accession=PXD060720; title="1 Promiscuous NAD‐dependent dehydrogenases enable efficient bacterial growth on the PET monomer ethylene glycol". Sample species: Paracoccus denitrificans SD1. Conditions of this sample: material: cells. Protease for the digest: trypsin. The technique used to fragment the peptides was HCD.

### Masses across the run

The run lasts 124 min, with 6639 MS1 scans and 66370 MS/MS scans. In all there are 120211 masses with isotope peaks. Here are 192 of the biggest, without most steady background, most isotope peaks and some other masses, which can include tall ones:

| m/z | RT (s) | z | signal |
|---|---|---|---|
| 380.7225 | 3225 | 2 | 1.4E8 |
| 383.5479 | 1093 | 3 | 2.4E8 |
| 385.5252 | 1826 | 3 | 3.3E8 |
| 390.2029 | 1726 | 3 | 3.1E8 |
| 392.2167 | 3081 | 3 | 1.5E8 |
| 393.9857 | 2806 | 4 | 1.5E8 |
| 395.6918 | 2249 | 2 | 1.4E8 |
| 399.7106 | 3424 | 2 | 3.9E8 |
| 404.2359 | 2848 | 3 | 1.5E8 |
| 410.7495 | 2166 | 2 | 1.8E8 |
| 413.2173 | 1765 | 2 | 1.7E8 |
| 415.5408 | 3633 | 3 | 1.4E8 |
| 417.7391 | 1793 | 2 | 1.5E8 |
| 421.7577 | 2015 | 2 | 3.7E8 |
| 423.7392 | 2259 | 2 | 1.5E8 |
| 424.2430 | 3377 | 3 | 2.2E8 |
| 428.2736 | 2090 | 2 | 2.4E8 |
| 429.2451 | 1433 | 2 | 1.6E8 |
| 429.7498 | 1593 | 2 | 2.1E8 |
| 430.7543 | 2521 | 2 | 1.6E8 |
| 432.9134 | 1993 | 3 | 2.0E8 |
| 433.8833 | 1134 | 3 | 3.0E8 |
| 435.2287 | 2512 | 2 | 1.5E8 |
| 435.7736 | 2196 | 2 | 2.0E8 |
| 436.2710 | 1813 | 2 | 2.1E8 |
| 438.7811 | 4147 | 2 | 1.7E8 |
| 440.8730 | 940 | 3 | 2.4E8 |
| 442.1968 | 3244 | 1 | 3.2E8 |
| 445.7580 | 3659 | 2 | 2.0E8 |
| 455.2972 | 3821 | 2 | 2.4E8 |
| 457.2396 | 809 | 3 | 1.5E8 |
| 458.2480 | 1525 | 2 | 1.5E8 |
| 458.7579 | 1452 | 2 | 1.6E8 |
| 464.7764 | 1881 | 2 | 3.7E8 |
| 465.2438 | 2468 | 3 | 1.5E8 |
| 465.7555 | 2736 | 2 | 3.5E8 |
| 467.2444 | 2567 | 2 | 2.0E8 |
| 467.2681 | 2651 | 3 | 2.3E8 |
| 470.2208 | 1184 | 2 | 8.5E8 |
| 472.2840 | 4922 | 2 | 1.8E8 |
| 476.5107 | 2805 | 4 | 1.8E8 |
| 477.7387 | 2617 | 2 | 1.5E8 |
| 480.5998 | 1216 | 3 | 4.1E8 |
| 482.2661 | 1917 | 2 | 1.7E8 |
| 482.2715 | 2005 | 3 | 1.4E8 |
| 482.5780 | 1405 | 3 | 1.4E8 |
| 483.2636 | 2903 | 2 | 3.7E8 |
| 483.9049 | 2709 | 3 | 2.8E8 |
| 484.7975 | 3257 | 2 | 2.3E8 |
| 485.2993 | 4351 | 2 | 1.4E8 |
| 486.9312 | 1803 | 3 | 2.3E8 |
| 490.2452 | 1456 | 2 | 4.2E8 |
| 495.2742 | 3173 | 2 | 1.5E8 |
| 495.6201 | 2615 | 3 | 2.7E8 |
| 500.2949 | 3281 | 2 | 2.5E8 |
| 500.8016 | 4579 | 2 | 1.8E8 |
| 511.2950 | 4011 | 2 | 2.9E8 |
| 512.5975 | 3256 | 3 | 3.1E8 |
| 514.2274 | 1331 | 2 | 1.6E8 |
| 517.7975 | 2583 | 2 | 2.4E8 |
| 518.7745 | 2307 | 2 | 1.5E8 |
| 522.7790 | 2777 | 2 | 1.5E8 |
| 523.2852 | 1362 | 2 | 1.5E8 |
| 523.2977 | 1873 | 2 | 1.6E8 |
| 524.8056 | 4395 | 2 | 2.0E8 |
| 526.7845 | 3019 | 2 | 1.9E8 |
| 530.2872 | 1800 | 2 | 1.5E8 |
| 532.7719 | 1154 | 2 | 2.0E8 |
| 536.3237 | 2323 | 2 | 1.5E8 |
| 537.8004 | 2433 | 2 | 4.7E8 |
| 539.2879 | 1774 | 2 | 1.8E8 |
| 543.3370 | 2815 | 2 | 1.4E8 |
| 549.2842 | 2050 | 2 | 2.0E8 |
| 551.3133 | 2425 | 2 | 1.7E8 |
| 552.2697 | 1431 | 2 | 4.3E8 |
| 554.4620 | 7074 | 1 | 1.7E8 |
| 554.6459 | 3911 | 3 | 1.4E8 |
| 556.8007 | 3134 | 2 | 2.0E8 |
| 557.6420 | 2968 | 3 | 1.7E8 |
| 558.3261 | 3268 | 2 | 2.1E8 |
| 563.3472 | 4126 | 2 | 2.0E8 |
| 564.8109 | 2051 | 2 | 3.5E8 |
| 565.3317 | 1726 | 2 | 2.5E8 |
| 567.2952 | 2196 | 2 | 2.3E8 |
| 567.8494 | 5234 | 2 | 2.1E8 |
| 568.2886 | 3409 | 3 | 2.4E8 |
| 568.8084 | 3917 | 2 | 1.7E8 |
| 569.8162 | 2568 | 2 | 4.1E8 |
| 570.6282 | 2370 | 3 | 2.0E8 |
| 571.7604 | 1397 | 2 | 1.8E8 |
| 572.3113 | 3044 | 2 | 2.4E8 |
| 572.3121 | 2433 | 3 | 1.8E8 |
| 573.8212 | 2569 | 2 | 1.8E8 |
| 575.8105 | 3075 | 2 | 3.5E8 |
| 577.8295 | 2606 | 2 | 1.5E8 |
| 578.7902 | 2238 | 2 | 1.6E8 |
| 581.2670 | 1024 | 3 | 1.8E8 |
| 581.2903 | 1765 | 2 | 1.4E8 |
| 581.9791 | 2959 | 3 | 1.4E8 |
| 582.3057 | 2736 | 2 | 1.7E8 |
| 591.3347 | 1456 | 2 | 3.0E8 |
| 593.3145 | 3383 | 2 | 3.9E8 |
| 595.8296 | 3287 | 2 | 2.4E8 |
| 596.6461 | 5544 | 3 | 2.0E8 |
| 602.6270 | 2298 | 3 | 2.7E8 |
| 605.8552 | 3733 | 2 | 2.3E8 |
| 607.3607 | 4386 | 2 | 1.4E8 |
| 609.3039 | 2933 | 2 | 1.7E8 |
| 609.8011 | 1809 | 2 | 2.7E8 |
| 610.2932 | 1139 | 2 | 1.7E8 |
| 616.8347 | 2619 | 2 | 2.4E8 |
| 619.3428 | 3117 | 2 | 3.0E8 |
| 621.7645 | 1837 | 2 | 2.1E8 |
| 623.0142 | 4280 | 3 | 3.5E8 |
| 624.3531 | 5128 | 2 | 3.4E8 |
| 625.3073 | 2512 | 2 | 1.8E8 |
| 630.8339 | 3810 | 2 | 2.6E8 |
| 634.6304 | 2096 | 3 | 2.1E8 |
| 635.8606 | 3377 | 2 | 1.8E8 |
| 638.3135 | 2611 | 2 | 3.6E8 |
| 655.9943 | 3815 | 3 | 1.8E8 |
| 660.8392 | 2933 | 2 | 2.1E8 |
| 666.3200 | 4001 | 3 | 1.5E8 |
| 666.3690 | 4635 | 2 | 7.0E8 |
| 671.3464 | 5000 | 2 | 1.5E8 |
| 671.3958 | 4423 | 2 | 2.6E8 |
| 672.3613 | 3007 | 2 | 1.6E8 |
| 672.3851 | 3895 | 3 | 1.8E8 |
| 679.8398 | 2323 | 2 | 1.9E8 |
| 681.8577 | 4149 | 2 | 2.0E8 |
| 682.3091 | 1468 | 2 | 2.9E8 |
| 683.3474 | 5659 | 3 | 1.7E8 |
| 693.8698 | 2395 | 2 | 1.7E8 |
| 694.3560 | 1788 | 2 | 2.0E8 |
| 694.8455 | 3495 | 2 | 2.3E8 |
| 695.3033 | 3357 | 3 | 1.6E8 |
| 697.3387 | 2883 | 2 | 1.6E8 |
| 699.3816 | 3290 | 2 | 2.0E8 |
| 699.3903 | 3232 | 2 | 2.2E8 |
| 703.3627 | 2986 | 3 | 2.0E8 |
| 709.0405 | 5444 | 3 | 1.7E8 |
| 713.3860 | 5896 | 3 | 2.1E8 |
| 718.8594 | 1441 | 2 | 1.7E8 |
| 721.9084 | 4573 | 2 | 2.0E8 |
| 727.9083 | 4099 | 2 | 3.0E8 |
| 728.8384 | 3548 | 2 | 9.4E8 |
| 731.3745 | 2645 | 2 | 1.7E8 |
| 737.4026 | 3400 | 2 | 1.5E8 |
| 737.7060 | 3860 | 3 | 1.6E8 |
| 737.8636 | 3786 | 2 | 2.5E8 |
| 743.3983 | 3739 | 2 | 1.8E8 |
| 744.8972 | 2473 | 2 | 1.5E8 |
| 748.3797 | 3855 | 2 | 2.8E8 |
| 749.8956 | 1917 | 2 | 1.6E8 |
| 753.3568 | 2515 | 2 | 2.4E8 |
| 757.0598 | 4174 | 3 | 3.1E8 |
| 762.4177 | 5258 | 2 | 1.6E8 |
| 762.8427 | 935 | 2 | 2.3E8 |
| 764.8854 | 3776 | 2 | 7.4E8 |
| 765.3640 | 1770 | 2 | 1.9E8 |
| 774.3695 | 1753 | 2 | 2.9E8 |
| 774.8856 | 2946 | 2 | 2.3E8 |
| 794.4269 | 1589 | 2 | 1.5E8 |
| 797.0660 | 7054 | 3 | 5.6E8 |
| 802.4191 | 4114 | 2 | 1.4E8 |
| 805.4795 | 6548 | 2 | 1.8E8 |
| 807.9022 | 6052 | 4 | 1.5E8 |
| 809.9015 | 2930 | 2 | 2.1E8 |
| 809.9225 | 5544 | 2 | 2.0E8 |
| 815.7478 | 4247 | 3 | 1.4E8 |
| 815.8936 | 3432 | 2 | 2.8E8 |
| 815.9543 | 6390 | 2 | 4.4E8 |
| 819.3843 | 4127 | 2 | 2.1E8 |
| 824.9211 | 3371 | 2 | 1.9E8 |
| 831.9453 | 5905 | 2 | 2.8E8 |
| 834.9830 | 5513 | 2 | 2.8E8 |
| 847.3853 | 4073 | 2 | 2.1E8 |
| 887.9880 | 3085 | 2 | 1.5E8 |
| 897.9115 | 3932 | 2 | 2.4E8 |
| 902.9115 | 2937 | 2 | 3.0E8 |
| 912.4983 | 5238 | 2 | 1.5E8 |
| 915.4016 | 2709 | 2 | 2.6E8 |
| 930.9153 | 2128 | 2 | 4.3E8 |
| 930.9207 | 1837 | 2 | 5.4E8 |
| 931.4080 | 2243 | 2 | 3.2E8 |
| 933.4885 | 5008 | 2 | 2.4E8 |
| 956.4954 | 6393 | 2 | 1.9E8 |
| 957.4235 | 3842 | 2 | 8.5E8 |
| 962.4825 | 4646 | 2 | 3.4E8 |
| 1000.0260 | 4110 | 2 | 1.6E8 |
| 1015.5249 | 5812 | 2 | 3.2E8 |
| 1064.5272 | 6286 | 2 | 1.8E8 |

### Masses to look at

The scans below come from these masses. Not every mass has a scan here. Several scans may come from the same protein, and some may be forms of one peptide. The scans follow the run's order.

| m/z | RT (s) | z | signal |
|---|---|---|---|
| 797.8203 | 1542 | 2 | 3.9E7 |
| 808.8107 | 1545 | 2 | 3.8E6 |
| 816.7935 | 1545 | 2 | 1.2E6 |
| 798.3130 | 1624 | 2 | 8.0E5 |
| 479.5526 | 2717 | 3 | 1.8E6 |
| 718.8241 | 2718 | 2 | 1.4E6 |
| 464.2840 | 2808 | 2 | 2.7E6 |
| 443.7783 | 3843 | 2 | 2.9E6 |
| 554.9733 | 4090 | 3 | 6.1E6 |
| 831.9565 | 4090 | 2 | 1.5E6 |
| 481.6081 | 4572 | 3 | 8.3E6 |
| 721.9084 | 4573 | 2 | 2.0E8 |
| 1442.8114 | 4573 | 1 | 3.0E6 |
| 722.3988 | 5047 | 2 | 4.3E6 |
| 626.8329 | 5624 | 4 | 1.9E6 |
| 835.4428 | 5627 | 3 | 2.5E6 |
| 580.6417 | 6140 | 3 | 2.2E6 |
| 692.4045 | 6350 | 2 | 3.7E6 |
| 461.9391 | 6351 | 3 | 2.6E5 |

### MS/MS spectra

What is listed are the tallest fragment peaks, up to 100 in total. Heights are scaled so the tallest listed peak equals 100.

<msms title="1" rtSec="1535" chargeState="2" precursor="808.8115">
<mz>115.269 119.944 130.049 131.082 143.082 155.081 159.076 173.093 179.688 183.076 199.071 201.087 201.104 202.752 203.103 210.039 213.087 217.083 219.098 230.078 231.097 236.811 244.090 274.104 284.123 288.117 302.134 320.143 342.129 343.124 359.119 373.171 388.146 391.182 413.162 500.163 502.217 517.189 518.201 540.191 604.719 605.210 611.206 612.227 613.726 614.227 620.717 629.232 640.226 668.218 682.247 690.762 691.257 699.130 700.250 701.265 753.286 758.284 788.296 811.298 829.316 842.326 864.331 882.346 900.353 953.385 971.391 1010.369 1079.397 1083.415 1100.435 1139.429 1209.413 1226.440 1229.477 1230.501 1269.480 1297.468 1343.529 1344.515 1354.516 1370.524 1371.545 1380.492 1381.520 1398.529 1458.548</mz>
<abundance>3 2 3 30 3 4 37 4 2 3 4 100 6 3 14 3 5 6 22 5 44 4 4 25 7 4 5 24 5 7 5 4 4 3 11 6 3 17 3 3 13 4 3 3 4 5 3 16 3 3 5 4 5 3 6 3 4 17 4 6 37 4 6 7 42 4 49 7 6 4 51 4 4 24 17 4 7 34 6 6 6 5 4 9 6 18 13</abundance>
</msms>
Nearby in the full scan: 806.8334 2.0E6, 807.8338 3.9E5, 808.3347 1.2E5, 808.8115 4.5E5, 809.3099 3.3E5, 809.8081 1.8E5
Proposed peptide: SADNEEAAAESEATEA and a sodium ion in place of a proton (+21.982 Da), position not fixed by the fragments
Conf.: very likely, 90%
Source protein: Large ribosomal subunit protein bL25 (rplY, A1B9E9)
Marked peaks: y2-H2O at 201.087; y11 at 1100.435; y10 at 971.391; int TE at 231.097; y9 at 900.353; b2 at 159.076; y8 at 829.316; b13 at 1297.468; a2 at 131.082; b3 at 274.104; y3 at 320.143; b12 at 1226.440; y2 at 219.098; b14 at 1398.529; y7 at 758.284; b5 at 517.189; y12 at 1229.477; y6 at 629.232; int TE-CO at 203.103; y14 at 1458.548; a13 at 1269.480; y9-H2O at 882.346; y13 at 1343.529; b7-NH3 at 700.250; int ES at 217.083; b5-NH3 at 500.163; y8-H2O at 811.298; int DN at 230.078; int DNE at 359.119; y3-H2O at 302.134; int TE-H2O at 213.087; a14 at 1370.524; int AES at 288.117; int AT at 173.093; b8 at 788.296; int AT-H2O at 155.081; b12-NH3 at 1209.413; b4 at 388.146; int ES-H2O at 199.071; y4-H2O at 373.171; y10-H2O at 953.385; b9-NH3 at 842.326; int NE at 244.090; y4 at 391.182; int AA at 143.082

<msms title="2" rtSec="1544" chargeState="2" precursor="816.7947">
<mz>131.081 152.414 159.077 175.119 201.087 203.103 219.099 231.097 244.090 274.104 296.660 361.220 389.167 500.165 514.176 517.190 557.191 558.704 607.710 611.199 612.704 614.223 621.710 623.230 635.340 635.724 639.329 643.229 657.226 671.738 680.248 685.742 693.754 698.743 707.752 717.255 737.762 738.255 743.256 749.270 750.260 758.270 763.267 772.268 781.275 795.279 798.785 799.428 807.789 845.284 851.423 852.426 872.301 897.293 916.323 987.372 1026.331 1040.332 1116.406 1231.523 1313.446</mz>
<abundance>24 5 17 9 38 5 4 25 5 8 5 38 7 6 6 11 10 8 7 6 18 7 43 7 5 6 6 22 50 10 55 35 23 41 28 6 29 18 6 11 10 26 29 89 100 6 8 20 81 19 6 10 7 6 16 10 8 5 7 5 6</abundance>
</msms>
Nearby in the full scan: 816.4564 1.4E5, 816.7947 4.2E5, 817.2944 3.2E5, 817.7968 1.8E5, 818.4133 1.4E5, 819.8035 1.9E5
Relative to scan 1, this peptide measures about 15.97 Da heavier. The peaks in common include scan 1's b2, b3, b5 and y2. Shifted by that mass: scan 1's b13 to 1313.446, y8 to 845.284, y9 to 916.323, y10 to 987.372, y11 to 1116.406.
Proposed peptide: SADNEEAAAESEATEA + a calcium ion in place of two protons (+37.947 Da) (site open)
Conf.: very likely, 90%
Source protein: Large ribosomal subunit protein bL25 (rplY, A1B9E9)
Marked peaks: precursor-H2O(2+) at 807.789; y2-H2O at 201.087; a2 at 131.081; y8 at 845.284; b2 at 159.077; y9 at 916.323; b5 at 517.190; y10 at 987.372; b3 at 274.104; b10 at 1026.331; y11 at 1116.406; int SEAT at 389.167; b13 at 1313.446; b5-NH3 at 500.165; y2 at 219.099

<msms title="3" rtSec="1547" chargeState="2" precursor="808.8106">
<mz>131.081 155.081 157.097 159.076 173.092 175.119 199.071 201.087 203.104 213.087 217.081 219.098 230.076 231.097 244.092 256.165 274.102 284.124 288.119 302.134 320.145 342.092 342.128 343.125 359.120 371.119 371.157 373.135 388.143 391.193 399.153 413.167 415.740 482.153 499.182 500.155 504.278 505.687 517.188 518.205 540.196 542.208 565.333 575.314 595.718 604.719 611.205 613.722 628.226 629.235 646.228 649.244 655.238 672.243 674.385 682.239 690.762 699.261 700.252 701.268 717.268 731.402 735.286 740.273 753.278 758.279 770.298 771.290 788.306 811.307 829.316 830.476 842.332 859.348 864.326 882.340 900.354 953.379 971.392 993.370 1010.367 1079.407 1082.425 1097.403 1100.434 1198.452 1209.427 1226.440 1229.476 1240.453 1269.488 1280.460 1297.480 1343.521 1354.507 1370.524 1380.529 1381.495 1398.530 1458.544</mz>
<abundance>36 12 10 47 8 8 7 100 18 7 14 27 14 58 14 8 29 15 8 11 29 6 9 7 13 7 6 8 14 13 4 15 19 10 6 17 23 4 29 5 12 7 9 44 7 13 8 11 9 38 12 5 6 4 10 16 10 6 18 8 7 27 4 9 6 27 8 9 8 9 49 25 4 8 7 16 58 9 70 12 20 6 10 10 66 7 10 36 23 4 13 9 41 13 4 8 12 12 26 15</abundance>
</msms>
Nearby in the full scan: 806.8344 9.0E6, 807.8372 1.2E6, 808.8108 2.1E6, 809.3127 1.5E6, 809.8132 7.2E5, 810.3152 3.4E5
The same precursor as scan 1 and at about the same time. The peaks in common include that scan's y7, y8, y9, y10, y11, y12, y13 and y14.
Proposed peptide: SADNEEAAAESEATEA + a sodium ion in place of a proton (+21.982 Da) (site open)
Conf.: very likely, 90%
Source protein: Large ribosomal subunit protein bL25 (rplY, A1B9E9)
Marked peaks: y2-H2O at 201.087; y10 at 971.392; y11 at 1100.434; y9 at 900.354; int TE at 231.097; y8 at 829.316; b2 at 159.076; b13 at 1297.480; y6 at 629.235; b12 at 1226.440; a2 at 131.081; b3 at 274.102; b5 at 517.188; y3 at 320.145; y2 at 219.098; y7 at 758.279; b14 at 1398.530; y12 at 1229.476; int TE-CO at 203.104; y9-H2O at 882.340; y14 at 1458.544; int ES at 217.081; int DN at 230.076; int NE at 244.092; b4 at 388.143; int DNE at 359.120; a13 at 1269.488; y13 at 1343.521; int AT-H2O at 155.081; b6 at 646.228; b14-NH3 at 1381.495; y3-H2O at 302.134; y11-H2O at 1082.425; b6-H2O at 628.226; y8-H2O at 811.307; y10-H2O at 953.379; b13-NH3 at 1280.460; y7-H2O at 740.273; int AES at 288.119; b9 at 859.348; int AT at 173.092; a14 at 1370.524; b8-H2O at 770.298; int NEE at 373.135; b8 at 788.306; b7 at 717.268; y5 at 542.208; b4-NH3 at 371.119; int TE-H2O at 213.087; int ES-H2O at 199.071; a12 at 1198.452; b5-H2O at 499.182; b7-H2O at 699.261

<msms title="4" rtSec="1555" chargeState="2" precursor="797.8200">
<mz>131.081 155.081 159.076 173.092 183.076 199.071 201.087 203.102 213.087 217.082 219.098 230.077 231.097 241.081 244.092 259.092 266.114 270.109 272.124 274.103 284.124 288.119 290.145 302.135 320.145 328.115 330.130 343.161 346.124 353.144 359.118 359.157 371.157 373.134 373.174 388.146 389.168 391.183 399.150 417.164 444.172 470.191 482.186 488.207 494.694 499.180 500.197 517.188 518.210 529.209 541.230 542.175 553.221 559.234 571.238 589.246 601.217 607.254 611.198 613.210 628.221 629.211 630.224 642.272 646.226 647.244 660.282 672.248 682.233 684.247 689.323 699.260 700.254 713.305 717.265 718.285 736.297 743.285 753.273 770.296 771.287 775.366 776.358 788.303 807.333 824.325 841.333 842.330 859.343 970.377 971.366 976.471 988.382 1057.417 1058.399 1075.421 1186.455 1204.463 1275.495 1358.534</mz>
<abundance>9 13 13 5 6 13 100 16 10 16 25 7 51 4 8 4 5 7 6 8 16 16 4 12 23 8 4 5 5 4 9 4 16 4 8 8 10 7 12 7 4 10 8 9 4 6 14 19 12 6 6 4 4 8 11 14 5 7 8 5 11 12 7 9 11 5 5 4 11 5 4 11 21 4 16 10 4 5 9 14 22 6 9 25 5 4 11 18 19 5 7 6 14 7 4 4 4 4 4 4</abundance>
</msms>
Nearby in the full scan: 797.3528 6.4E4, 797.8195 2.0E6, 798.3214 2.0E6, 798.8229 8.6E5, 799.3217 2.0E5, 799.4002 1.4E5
Relative to scan 3, the neutral mass is about 21.98 Da lighter. Shared peaks include scan 3's b4, b5, b6, b7, b8, b9, y2 and y3. Moved by the same mass: that scan's b12 to 1204.463, b13 to 1275.495, y6 to 607.254, y7 to 736.297, y8 to 807.333.
Proposed peptide: SADNEEAAAESEATEA
Conf.: near certain, 99%
Source protein: Large ribosomal subunit protein bL25 (rplY, A1B9E9)
Marked peaks: y2-H2O at 201.087; int TE at 231.097; b8 at 788.303; y2 at 219.098; y3 at 320.145; b8-NH3 at 771.287; b9 at 859.343; b5 at 517.188; int AES at 288.119; int ES at 217.082; b7 at 717.265; int TE-CO at 203.102; b10 at 988.382; y6-H2O at 589.246; b8-H2O at 770.296; int ES-H2O at 199.071; b2 at 159.076; int AT-H2O at 155.081; y3-H2O at 302.135; b6-NH3 at 629.211; b9-H2O at 841.333; b7-H2O at 699.260; b6 at 646.226; b6-H2O at 628.221; int SEAT at 389.168; y7-H2O at 718.285; int TE-H2O at 213.087; a2 at 131.081; int DNE at 359.118; int NE at 244.092; y4-H2O at 373.174; int ESE-H2O at 328.115; b3 at 274.103; b4 at 388.146; b11-H2O at 1057.417; int AESE at 417.164; b10-NH3 at 971.366; int DN at 230.077; y4 at 391.183; int AES-H2O at 270.109; y6 at 607.254; b5-H2O at 499.180; int EAA at 272.124; int ESE at 346.124; int AT at 173.092; int EAAA at 343.161; b10-H2O at 970.377; y8 at 807.333; b11-NH3 at 1058.399; int NEE at 373.134; int EE-H2O at 241.081; b11 at 1075.421; int NEEA at 444.172; int AAES at 359.157; int EEA at 330.130; b12 at 1204.463; b13 at 1275.495; y7 at 736.297; b14-H2O at 1358.534; int EE at 259.092; b12-H2O at 1186.455

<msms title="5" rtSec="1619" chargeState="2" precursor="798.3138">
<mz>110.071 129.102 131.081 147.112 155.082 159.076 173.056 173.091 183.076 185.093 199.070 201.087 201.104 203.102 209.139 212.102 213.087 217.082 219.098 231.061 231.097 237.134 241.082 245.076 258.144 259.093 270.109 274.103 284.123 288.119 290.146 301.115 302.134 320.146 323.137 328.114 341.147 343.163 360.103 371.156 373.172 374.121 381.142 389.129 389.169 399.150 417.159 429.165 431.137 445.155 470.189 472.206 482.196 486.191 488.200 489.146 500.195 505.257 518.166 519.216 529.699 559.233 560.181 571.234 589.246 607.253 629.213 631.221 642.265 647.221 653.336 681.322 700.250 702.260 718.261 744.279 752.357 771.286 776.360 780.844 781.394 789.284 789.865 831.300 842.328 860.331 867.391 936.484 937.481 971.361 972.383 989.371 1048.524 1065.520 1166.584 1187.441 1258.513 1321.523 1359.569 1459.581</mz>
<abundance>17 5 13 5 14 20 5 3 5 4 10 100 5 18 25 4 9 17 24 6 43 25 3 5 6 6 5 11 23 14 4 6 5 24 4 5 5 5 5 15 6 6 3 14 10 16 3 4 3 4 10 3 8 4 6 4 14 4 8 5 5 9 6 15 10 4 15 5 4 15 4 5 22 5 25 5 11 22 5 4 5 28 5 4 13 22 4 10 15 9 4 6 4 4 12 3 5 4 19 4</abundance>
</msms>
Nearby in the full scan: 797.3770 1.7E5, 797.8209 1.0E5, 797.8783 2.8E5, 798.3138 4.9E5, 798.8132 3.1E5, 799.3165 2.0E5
Against scan 4, this peptide measures about 0.99 Da heavier. The peaks in common include that scan's b2, b3, y2, y3 and y6. Moved by the same mass: that scan's b4 to 389.129, b5 to 518.166, b6 to 647.221, b7 to 718.261, b8 to 789.284.
Proposed peptide: SADN(+0.98)EEAAAESEATEA
Conf.: near certain, 99%
Source protein: Large ribosomal subunit protein bL25 (rplY, A1B9E9)
Marked peaks: y2-H2O at 201.087; int TE at 231.097; b8 at 789.284; b7 at 718.261; y3 at 320.146; y2 at 219.098; b7-H2O at 700.250; b9 at 860.331; b8-H2O at 771.286; b2 at 159.076; int TE-CO at 203.102; int ES at 217.082; b6 at 647.221; b6-H2O at 629.213; b4 at 389.129; int AES at 288.119; int AT-H2O at 155.082; b9-H2O at 842.328; a2 at 131.081; b3 at 274.103; int ES-H2O at 199.070; y6-H2O at 589.246; int SEAT at 389.169; b10-H2O at 971.361; int TE-H2O at 213.087; b5 at 518.166; y4-H2O at 373.172; int EE at 259.093; int N(+0.98)EE at 374.121; int DN(+0.98) at 231.061; b10 at 989.371; int DN(+0.98)E at 360.103; int AES-H2O at 270.109; int EAAA at 343.163; int N(+0.98)E at 245.076; y3-H2O at 302.134; y6 at 607.253; int DN(+0.98)EE at 489.146; int N(+0.98)EEA at 445.155; int AESE at 417.159; b12-H2O at 1187.441; int ADN(+0.98)E at 431.137; int AT at 173.091; int EE-H2O at 241.082

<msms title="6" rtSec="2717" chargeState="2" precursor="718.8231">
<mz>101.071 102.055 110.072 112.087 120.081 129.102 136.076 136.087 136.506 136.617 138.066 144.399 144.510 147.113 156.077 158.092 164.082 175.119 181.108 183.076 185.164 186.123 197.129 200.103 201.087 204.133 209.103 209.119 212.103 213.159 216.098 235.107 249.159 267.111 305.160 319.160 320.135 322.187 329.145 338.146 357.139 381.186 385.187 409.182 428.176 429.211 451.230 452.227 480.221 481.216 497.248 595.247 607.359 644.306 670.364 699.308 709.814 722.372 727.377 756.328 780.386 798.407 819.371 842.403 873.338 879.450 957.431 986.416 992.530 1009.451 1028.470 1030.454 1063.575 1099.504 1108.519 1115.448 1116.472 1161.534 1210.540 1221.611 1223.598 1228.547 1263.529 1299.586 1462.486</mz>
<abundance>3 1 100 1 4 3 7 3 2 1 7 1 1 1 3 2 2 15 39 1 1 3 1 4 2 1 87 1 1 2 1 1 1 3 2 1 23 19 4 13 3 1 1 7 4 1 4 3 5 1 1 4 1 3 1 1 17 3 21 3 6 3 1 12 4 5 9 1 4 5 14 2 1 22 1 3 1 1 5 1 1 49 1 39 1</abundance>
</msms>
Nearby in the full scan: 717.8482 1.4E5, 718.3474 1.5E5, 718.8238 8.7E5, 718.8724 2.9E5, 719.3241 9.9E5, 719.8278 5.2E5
Proposed peptide: HAEAADDYLEFR
Conf.: near certain, 99%
Source protein: Pyruvate dehydrogenase complex repressor (Pden_4400, A1BAC0)
Marked peaks: imm. H at 110.072; b2 at 209.103; y10 at 1228.547; y11 at 1299.586; a2 at 181.108; b3-H2O at 320.135; y9 at 1099.504; y5 at 727.377; y2 at 322.187; precursor-H2O(2+) at 709.814; y1 at 175.119; y8 at 1028.470; b3 at 338.146; y6 at 842.403; y7 at 957.431; imm. Y at 136.076; b4 at 409.182; b5 at 480.221; y10-H2O at 1210.540; imm. F at 120.081; b6 at 595.247; y3 at 451.230; b8 at 873.338; a5 at 452.227; int AE at 201.087; y2-NH3 at 305.160; y1-NH3 at 158.092; int AE-H2O at 183.076; imm. E at 102.055; imm. R-NH3 at 112.087; b9 at 986.416; a4 at 381.186

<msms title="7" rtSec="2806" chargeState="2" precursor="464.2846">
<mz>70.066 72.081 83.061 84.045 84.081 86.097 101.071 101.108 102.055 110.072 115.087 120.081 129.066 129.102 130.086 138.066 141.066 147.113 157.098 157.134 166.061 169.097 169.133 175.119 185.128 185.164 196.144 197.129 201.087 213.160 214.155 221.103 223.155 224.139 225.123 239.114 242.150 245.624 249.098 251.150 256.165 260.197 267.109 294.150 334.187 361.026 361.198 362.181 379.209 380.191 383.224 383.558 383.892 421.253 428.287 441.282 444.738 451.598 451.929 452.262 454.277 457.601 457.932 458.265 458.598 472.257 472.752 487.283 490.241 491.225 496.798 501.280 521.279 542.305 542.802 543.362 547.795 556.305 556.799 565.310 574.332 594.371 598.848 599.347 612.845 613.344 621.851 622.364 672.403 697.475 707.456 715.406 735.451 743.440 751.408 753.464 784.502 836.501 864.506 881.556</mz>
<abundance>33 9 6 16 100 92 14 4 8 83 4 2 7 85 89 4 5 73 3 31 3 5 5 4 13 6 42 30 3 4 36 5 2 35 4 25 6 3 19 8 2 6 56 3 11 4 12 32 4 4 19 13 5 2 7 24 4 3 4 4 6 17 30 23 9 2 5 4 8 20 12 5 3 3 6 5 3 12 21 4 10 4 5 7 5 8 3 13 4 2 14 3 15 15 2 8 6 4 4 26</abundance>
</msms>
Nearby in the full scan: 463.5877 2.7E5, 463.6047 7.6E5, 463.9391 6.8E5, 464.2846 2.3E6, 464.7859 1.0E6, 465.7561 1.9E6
Proposed peptide: AIAEAILAR
Conf.: toss-up, 60%
Source protein: Pyruvate dehydrogenase complex repressor (Pden_4400, A1BAC0), if the peptide is right
Marked peaks: imm. L/I at 86.097; a2 at 157.134; imm. E-H2O at 84.045; y7 at 743.440; b2 at 185.128; imm. E at 102.055; y5 at 543.362; y6 at 672.403; y1 at 175.119; b3 at 256.165

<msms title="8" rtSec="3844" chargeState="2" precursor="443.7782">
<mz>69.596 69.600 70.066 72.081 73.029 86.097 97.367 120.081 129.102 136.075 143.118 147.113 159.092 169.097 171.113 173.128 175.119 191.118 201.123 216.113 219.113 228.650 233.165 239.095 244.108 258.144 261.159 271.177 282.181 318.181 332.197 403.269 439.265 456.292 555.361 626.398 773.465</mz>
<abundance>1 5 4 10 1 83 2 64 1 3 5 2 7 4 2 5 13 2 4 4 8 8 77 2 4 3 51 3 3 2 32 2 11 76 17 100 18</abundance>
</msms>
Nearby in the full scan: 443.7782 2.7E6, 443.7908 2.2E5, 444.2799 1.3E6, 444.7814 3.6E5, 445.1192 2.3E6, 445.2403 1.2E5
Proposed peptide: LFAVPAIR
Conf.: near certain, 99%
Source protein: Pyruvate dehydrogenase complex repressor (Pden_4400, A1BAC0)
Marked peaks: y6 at 626.398; imm. L/I at 86.097; a2 at 233.165; y4 at 456.292; imm. F at 120.081; b2 at 261.159; b3 at 332.197; y7 at 773.465; y5 at 555.361; y1 at 175.119; y4-NH3 at 439.265; imm. V at 72.081; int FA at 219.113; y4(2+) at 228.650; int AV-CO at 143.118; imm. P at 70.066; int PA at 169.097; y2-NH3 at 271.177; int PAI at 282.181; int FAV at 318.181; int FA-CO at 191.118; int AV at 171.113

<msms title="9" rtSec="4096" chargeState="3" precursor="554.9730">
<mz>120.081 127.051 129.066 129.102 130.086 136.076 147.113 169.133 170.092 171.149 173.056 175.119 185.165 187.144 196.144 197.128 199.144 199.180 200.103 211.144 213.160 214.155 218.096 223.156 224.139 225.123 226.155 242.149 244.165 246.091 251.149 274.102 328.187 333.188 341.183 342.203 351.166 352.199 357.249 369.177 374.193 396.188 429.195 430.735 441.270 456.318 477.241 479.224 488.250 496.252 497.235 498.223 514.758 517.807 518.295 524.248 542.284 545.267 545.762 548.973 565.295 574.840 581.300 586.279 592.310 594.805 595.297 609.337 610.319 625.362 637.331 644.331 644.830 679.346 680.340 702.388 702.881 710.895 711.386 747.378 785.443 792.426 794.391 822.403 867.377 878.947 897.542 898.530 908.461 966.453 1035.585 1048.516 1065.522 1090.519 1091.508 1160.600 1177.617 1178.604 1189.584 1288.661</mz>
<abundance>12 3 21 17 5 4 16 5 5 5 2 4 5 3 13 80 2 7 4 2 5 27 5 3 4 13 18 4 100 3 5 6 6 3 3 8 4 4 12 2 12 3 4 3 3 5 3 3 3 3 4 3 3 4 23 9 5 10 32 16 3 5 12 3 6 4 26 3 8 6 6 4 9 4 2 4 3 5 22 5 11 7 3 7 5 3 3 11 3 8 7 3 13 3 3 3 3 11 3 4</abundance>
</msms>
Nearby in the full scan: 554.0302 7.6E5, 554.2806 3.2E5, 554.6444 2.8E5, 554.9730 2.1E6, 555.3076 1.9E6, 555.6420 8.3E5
Proposed peptide: QIGDTIHIN(+0.98)DVVLPK
Conf.: very likely, 95%
Source protein: Large ribosomal subunit protein bL25 (rplY, A1B9E9)
Marked peaks: y2 at 244.165; b10-H2O(2+) at 545.762; a2 at 214.155; b11-H2O(2+) at 595.297; y9(2+) at 518.295; y13(2+) at 711.386; y2-H2O at 226.155; y1-H2O at 129.102; y1 at 147.113; precursor-H2O(3+) at 548.973; b2-NH3 at 225.123; b7-H2O(2+) at 374.193; y3 at 357.249; y7 at 785.443; y8 at 898.530; b12-H2O(2+) at 644.830; b6-H2O at 610.319; y9 at 1035.585; y11(2+) at 625.362; int GDT at 274.102; y4 at 456.318; int VL at 213.160; y1-NH3 at 130.086; int VV-CO at 171.149; int VL-CO at 185.165; int IH at 251.149; y10(2+) at 574.840; b7-H2O at 747.378; b5-H2O at 497.235; int N(+0.98)DVV at 429.195; y13-H2O(2+) at 702.388; b2-H2O at 224.139; b2 at 242.149; int TIH at 352.199; b12-H2O at 1288.661; b4-H2O at 396.188; b11-H2O at 1189.584; b10-NH3 at 1091.508; int IH-CO at 223.156; b9-H2O(2+) at 488.250; b8-H2O(2+) at 430.735; b5-NH3 at 498.223; b10-H2O at 1090.519; int LP at 211.144; int VV at 199.144; int GD at 173.056

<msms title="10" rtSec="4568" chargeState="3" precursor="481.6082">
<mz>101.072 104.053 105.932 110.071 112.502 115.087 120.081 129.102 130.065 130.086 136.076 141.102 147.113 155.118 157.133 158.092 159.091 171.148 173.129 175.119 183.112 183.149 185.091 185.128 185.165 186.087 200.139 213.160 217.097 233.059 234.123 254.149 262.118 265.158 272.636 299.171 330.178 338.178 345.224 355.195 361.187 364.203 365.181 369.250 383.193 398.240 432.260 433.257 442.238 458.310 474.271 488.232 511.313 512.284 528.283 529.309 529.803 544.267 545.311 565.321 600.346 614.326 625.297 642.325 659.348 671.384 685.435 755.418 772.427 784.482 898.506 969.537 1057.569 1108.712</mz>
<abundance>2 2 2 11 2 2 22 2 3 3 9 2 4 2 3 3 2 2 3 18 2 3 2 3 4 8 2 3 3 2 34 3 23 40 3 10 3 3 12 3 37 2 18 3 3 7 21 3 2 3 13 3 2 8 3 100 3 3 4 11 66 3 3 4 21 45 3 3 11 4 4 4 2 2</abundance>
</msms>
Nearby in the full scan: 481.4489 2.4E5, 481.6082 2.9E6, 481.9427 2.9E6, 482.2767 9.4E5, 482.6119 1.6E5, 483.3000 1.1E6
Proposed peptide: NFVIANIAAPSGLR
Conf.: near certain, 99%
Source protein: Large ribosomal subunit protein bL25 (rplY, A1B9E9)
Marked peaks: y5 at 529.309; y6 at 600.346; y7 at 671.384; y5(2+) at 265.158; b3 at 361.187; a2 at 234.123; b2 at 262.118; imm. F at 120.081; y4 at 432.260; b6 at 659.348; y1 at 175.119; b4 at 474.271; y3 at 345.224; b7 at 772.427; int IAN at 299.171; y5-NH3 at 512.284; int AN at 186.087; int VIAN at 398.240; int VI-CO at 185.165; b5 at 545.311; y9 at 898.506; y10 at 969.537; b6-NH3 at 642.325; int VI at 213.160; int IA at 185.128; int PSGL at 355.195; int IA-CO at 157.133; b5-NH3 at 528.283; y1-NH3 at 158.092; int PS at 185.091

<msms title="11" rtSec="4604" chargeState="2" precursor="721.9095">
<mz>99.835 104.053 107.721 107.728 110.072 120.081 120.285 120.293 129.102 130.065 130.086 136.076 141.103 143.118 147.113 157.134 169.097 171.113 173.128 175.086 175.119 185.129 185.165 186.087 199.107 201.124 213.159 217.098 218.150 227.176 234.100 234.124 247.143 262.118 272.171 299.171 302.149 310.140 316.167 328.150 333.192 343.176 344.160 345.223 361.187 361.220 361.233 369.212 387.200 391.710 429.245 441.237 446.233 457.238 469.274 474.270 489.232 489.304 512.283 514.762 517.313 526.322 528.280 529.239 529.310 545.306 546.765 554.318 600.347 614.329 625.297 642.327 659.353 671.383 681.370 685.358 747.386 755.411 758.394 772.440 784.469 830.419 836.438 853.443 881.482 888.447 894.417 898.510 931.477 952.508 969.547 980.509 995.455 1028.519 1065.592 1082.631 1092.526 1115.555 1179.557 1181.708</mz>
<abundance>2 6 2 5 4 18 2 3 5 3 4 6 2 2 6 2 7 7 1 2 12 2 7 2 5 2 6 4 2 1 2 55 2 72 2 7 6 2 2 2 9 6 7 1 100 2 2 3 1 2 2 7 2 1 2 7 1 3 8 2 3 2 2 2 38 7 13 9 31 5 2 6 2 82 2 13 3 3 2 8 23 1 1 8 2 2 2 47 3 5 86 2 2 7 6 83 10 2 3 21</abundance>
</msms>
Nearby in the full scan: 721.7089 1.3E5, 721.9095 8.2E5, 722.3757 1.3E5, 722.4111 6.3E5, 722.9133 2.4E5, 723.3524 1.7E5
The same neutral mass as scan 10, at another charge. Shared peaks include that scan's b7, y1, y3, y5, y6, y7, y9 and y10.
Proposed peptide: NFVIANIAAPSGLR
Conf.: near certain, 99%
Source protein: Large ribosomal subunit protein bL25 (rplY, A1B9E9)
Marked peaks: b3 at 361.187; y10 at 969.547; y11 at 1082.631; y7 at 671.383; b2 at 262.118; a2 at 234.124; y9 at 898.510; y5 at 529.310; y6 at 600.347; y8 at 784.469; y12 at 1181.708; imm. F at 120.081; y1 at 175.119; a3 at 333.192; b7 at 772.440; y5-NH3 at 512.283; int IAN at 299.171; int VI-CO at 185.165; int AP at 169.097; b3-NH3 at 344.160; b5 at 545.306; b4 at 474.270; int GL at 171.113; b6-NH3 at 642.327; b3-H2O at 343.176; int VI at 213.159; b7-NH3 at 755.411; a5 at 517.313; int FV at 247.143; int IA-CO at 157.134; b5-NH3 at 528.280; y9-NH3 at 881.482; int AP-CO at 141.103; int IA at 185.129; int AN at 186.087; b6 at 659.353; int GL-CO at 143.118; y3 at 345.223

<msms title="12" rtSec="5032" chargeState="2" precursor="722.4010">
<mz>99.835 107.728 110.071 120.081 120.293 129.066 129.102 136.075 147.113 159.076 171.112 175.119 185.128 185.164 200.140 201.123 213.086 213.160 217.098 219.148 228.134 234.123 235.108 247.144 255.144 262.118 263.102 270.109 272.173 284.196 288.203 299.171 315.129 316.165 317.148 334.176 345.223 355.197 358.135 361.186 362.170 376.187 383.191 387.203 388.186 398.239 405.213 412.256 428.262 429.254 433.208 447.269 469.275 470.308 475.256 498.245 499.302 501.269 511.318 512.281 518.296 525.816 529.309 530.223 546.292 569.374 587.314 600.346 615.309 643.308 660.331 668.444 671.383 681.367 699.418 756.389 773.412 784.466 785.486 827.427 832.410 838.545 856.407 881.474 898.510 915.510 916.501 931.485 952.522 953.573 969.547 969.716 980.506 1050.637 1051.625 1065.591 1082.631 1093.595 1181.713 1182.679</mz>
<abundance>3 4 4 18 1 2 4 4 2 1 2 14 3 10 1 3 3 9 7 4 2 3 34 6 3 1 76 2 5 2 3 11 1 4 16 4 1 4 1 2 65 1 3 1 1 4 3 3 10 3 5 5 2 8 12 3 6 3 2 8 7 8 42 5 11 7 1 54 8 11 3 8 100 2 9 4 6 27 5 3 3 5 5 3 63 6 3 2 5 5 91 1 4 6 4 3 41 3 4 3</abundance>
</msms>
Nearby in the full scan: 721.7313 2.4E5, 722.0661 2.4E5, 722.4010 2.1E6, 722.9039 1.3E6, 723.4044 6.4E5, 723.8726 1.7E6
Compared with scan 11, this peptide measures about 0.98 Da heavier. Recurring here: scan 11's y3, y5, y6, y7, y8, y9, y10 and y11. Moved by the same mass: that scan's b2 to 263.102, b3 to 362.170, b4 to 475.256, b5 to 546.292, b6 to 660.331.
Proposed peptide: N(+0.98)FVIANIAAPSGLR
Conf.: near certain, 98%
Source protein: Large ribosomal subunit protein bL25 (rplY, A1B9E9)
Marked peaks: y7 at 671.383; y10 at 969.547; b2 at 263.102; b3 at 362.170; y9 at 898.510; y6 at 600.346; y5 at 529.309; y11 at 1082.631; a2 at 235.108; y8 at 784.466; imm. F at 120.081; y1 at 175.119; b4 at 475.256; b5 at 546.292; b6-NH3 at 643.308; int IAN at 299.171; int VI-CO at 185.164; int VI at 213.160; y5-NH3 at 512.281; a5 at 518.296; b7 at 773.412; int FV at 247.144; y10-NH3 at 952.522; int VIAN at 398.239; int FV-CO at 219.148; a3 at 334.176; b7-NH3 at 756.389; int PSGL at 355.197; b6 at 660.331; int IA at 185.128; b8-NH3 at 827.427; y2 at 288.203; int IANI at 412.256; int GL at 171.112; int VIA at 284.196; int NI at 228.134; y3 at 345.223; int NI-CO at 200.140

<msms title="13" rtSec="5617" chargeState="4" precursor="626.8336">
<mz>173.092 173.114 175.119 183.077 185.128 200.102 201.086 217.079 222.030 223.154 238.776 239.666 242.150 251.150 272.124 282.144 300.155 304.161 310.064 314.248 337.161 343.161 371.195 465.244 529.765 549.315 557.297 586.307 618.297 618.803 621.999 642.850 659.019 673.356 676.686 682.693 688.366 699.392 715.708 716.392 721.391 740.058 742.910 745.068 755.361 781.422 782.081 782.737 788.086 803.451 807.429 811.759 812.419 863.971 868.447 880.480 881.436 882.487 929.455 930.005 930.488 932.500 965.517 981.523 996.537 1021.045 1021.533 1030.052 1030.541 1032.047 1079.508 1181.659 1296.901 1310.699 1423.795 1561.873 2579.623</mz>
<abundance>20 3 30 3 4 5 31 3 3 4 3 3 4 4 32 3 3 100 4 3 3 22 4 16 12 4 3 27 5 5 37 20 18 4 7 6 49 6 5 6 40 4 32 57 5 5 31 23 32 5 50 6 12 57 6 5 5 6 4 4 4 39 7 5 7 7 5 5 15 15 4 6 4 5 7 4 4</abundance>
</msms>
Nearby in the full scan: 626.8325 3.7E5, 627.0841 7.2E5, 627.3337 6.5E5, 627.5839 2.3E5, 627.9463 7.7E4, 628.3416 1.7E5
Proposed peptide: AAEAVAQHLESLILEGSLRPDER
Conf.: near certain, 99%
Source protein: Pyruvate dehydrogenase complex repressor (Pden_4400, A1BAC0)
Marked peaks: y2 at 304.161; y15(2+) at 863.971; y20(3+) at 745.068; y14(2+) at 807.429; y18(3+) at 688.366; y19(3+) at 721.391; y16(2+) at 932.500; y16(3+) at 621.999; b3 at 272.124; y21(3+) at 788.086; y13(2+) at 742.910; int AE at 201.086; y1 at 175.119; y10(2+) at 586.307; b4 at 343.161; y11(2+) at 642.850; int AE-CO at 173.092; y8(2+) at 465.244; y18(2+) at 1032.047; y9(2+) at 529.765; y17(2+) at 996.537; y12(2+) at 699.392; y22(3+) at 811.759; int AQ at 200.102; int AVA at 242.150; int AEAV at 371.195; int HL at 251.150; int HL-CO at 223.154; int AE-H2O at 183.077; int EAV-H2O at 282.144; int EAV at 300.155; int AQH at 337.161

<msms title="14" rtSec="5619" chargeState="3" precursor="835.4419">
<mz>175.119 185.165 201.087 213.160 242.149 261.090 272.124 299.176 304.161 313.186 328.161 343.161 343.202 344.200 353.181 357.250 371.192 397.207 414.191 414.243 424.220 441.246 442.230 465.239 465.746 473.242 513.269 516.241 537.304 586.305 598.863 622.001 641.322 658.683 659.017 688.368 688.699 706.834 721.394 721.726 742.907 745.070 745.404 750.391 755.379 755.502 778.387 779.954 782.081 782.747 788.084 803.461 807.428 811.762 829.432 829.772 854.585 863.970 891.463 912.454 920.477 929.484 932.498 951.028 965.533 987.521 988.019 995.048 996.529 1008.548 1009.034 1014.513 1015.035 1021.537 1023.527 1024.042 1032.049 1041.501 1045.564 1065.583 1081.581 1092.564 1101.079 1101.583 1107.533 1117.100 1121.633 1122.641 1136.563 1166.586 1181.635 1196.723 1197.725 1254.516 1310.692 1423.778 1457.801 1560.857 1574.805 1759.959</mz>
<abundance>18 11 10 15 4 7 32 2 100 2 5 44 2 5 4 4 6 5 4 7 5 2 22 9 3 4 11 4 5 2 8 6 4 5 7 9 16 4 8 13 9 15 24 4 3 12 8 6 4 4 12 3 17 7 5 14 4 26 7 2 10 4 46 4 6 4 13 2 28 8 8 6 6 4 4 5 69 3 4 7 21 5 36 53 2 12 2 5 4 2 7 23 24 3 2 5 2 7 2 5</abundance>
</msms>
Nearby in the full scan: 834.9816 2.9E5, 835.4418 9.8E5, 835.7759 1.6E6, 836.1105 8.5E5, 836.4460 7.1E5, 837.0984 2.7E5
Same neutral mass as scan 13, in a different charge state and at about the same time. Recurring here: that scan's y14(2+), y15(2+), y16(2+), y17(2+), y18(2+), y20(3+), y21(3+) and y22(3+).
Proposed peptide: AAEAVAQHLESLILEGSLRPDER
Conf.: near certain, 99%
Source protein: Pyruvate dehydrogenase complex repressor (Pden_4400, A1BAC0)
Marked peaks: y2 at 304.161; y18(2+) at 1032.049; b21(2+) isotope at 1101.583; y16(2+) at 932.498; b4 at 343.161; b21(2+) at 1101.079; b3 at 272.124; y17(2+) at 996.529; y15(2+) at 863.970; y20(3+) isotope at 745.404; b5 at 442.230; y19(2+) at 1081.581; y1 at 175.119; y14(2+) at 807.428; y20(3+) at 745.070; precursor-NH3(3+) at 829.772; y17-NH3(2+) at 988.019; y20(2+) at 1117.100; y21(3+) at 788.084; b6 at 513.269; int AE at 201.087; y13(2+) at 742.907; y8(2+) at 465.239; b8 at 778.387; int GSLR at 414.243; y22(3+) at 811.762; b9 at 891.463; int AEAV at 371.192; b5-H2O at 424.220; b21-NH3(2+) at 1092.564; precursor-H2O(3+) at 829.432; y5-NH3(2+) at 328.161; y17-H2O(2+) at 987.521; b7 at 641.322; y8 at 929.484; int AVA at 242.149; y4 at 516.241; y18-NH3(2+) at 1023.527; a8 at 750.391; y9-NH3 at 1041.501; y10(2+) at 586.305; y8-NH3 at 912.454; b11 at 1107.533; b19(2+) at 995.048

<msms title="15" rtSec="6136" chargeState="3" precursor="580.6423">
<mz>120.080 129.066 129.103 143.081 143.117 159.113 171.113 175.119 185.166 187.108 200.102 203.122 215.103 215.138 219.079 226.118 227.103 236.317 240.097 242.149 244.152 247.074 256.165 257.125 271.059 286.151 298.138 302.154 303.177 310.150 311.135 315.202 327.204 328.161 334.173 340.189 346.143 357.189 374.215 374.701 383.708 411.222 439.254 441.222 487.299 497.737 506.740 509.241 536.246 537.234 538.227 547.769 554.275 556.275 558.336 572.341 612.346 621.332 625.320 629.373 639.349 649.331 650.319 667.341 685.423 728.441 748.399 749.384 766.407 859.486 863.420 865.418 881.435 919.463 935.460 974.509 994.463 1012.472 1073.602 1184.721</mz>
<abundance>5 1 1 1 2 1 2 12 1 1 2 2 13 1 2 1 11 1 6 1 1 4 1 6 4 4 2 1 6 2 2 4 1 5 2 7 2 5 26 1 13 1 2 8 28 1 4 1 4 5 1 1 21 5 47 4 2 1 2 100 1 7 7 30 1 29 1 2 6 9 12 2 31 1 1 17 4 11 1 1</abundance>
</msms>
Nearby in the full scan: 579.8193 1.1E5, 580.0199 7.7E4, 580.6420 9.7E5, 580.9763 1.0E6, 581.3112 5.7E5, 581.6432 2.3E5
Proposed peptide: QQAPELVDMVAALAQR
Conf.: near certain, 99%
Source protein: Protease HtpX homolog (htpX, A1AZW2)
Marked peaks: y6 at 629.373; y5 at 558.336; b8 at 881.435; b6 at 667.341; y7 at 728.441; y4 at 487.299; y3 at 374.215; y9 at 974.509; int VD at 215.103; y1 at 175.119; b8-H2O at 863.420; int PE at 227.103; b9 at 1012.472; y8 at 859.486; b6-NH3 at 650.319; int PEL at 340.189; b6-H2O at 649.331; y2 at 303.177; b7 at 766.407; b2-NH3 at 240.097; b2 at 257.125; b3 at 328.161; b5-NH3 at 537.234; y3-NH3 at 357.189; b9-H2O at 994.463; int DM at 247.074; y2-NH3 at 286.151; b5-H2O at 536.246; int DM-CO at 219.079; int VDM at 346.143; b7-NH3 at 749.384; b3-H2O at 310.150; b3-NH3 at 311.135; int VA-CO at 143.117; y6-NH3 at 612.346; int PELV at 439.254; int QA at 200.102; int VA at 171.113; int APE at 298.138; a6 at 639.349; int APEL at 411.222; int VAA at 242.149; int MVA at 302.154; b7-H2O at 748.399; y4(2+) at 244.152; int VD-CO at 187.108; int AAL at 256.165; int AALA at 327.204; int AA at 143.081

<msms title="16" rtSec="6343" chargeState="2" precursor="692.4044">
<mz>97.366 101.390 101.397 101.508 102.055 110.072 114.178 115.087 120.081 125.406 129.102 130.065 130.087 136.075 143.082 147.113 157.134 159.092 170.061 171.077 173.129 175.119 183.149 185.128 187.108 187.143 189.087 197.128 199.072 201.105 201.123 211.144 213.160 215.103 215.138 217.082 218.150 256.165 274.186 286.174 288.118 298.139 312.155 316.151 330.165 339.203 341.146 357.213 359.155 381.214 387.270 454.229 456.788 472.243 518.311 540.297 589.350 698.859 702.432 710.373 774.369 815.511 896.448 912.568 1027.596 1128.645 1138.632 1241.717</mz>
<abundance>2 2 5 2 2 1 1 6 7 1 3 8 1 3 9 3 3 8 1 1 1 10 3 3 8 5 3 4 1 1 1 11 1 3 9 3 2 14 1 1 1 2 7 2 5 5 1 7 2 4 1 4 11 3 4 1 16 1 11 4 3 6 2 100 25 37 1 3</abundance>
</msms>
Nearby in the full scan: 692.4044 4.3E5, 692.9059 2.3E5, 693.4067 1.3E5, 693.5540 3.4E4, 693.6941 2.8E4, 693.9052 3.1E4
Proposed peptide: AAITDPLIAMLVR
Conf.: near certain, 99%
Source protein: Pyruvate dehydrogenase complex repressor (Pden_4400, A1BAC0)
Marked peaks: y8 at 912.568; y10 at 1128.645; y9 at 1027.596; y5 at 589.350; b3 at 256.165; y8(2+) at 456.788; y6 at 702.432; int PL at 211.144; y1 at 175.119; int IT at 215.138; b2 at 143.082; b4 at 357.213; int ITD-H2O at 312.155; a2 at 115.087; y7 at 815.511; int ITD at 330.165; b4-H2O at 339.203; int IT-CO at 187.143; int IT-H2O at 197.128; b5-H2O at 454.229; y4 at 518.311; int TD-CO at 189.087; b5 at 472.243; int AI at 185.128; int PL-CO at 183.149; y11 at 1241.717; int AI-CO at 157.134; int TD at 217.082; y2 at 274.186; y3 at 387.270; int TD-H2O at 199.072; int LV at 213.160; int AIT at 286.174

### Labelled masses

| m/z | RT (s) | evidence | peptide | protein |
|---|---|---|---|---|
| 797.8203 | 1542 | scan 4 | SADNEEAAAESEATEA | rplY |
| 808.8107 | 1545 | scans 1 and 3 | SADNEEAAAESEATEA with a sodium ion in place of a proton (+21.982 Da) (unlocalised) | rplY |
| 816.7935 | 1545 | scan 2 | SADNEEAAAESEATEA with a calcium ion in place of two protons (+37.947 Da) (unlocalised) | rplY |
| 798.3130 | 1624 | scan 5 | SADN(+0.98)EEAAAESEATEA | rplY |
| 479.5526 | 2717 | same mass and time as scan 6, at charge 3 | HAEAADDYLEFR | Pyruvate dehydrogenase complex repressor (A1BAC0) |
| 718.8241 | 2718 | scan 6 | HAEAADDYLEFR | Pyruvate dehydrogenase complex repressor (A1BAC0) |
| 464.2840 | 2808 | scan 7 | AIAEAILAR (uncertain) | Pyruvate dehydrogenase complex repressor (A1BAC0), if the peptide is right |
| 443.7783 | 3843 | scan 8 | LFAVPAIR | Pyruvate dehydrogenase complex repressor (A1BAC0) |
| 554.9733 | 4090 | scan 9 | QIGDTIHIN(+0.98)DVVLPK | rplY |
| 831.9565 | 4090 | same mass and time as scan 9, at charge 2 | QIGDTIHIN(+0.98)DVVLPK | rplY |
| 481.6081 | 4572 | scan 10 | NFVIANIAAPSGLR | rplY |
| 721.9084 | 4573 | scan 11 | NFVIANIAAPSGLR | rplY |
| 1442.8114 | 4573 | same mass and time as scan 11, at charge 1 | NFVIANIAAPSGLR | rplY |
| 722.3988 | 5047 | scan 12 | N(+0.98)FVIANIAAPSGLR | rplY |
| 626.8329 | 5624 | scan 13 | AAEAVAQHLESLILEGSLRPDER | Pyruvate dehydrogenase complex repressor (A1BAC0) |
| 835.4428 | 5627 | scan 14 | AAEAVAQHLESLILEGSLRPDER | Pyruvate dehydrogenase complex repressor (A1BAC0) |
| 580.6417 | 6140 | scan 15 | QQAPELVDMVAALAQR | htpX |
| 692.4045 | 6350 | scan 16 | AAITDPLIAMLVR | Pyruvate dehydrogenase complex repressor (A1BAC0) |
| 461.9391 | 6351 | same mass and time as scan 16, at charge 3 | AAITDPLIAMLVR | Pyruvate dehydrogenase complex repressor (A1BAC0) |

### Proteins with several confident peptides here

- Scans 1, 2, 3, 4, 5, 9, 10, 11 and 12: 3 peptides of Large ribosomal subunit protein bL25 (rplY, A1B9E9). These scans cover residues 156-170 and 179-208 of its 208 residues.
- Scans 6, 8, 13, 14 and 16: 4 peptides of Pyruvate dehydrogenase complex repressor (Pden_4400, A1BAC0). These scans cover residues 11-33, 80-104 and 188-195 of its 269 residues. Scan 7 may belong here too.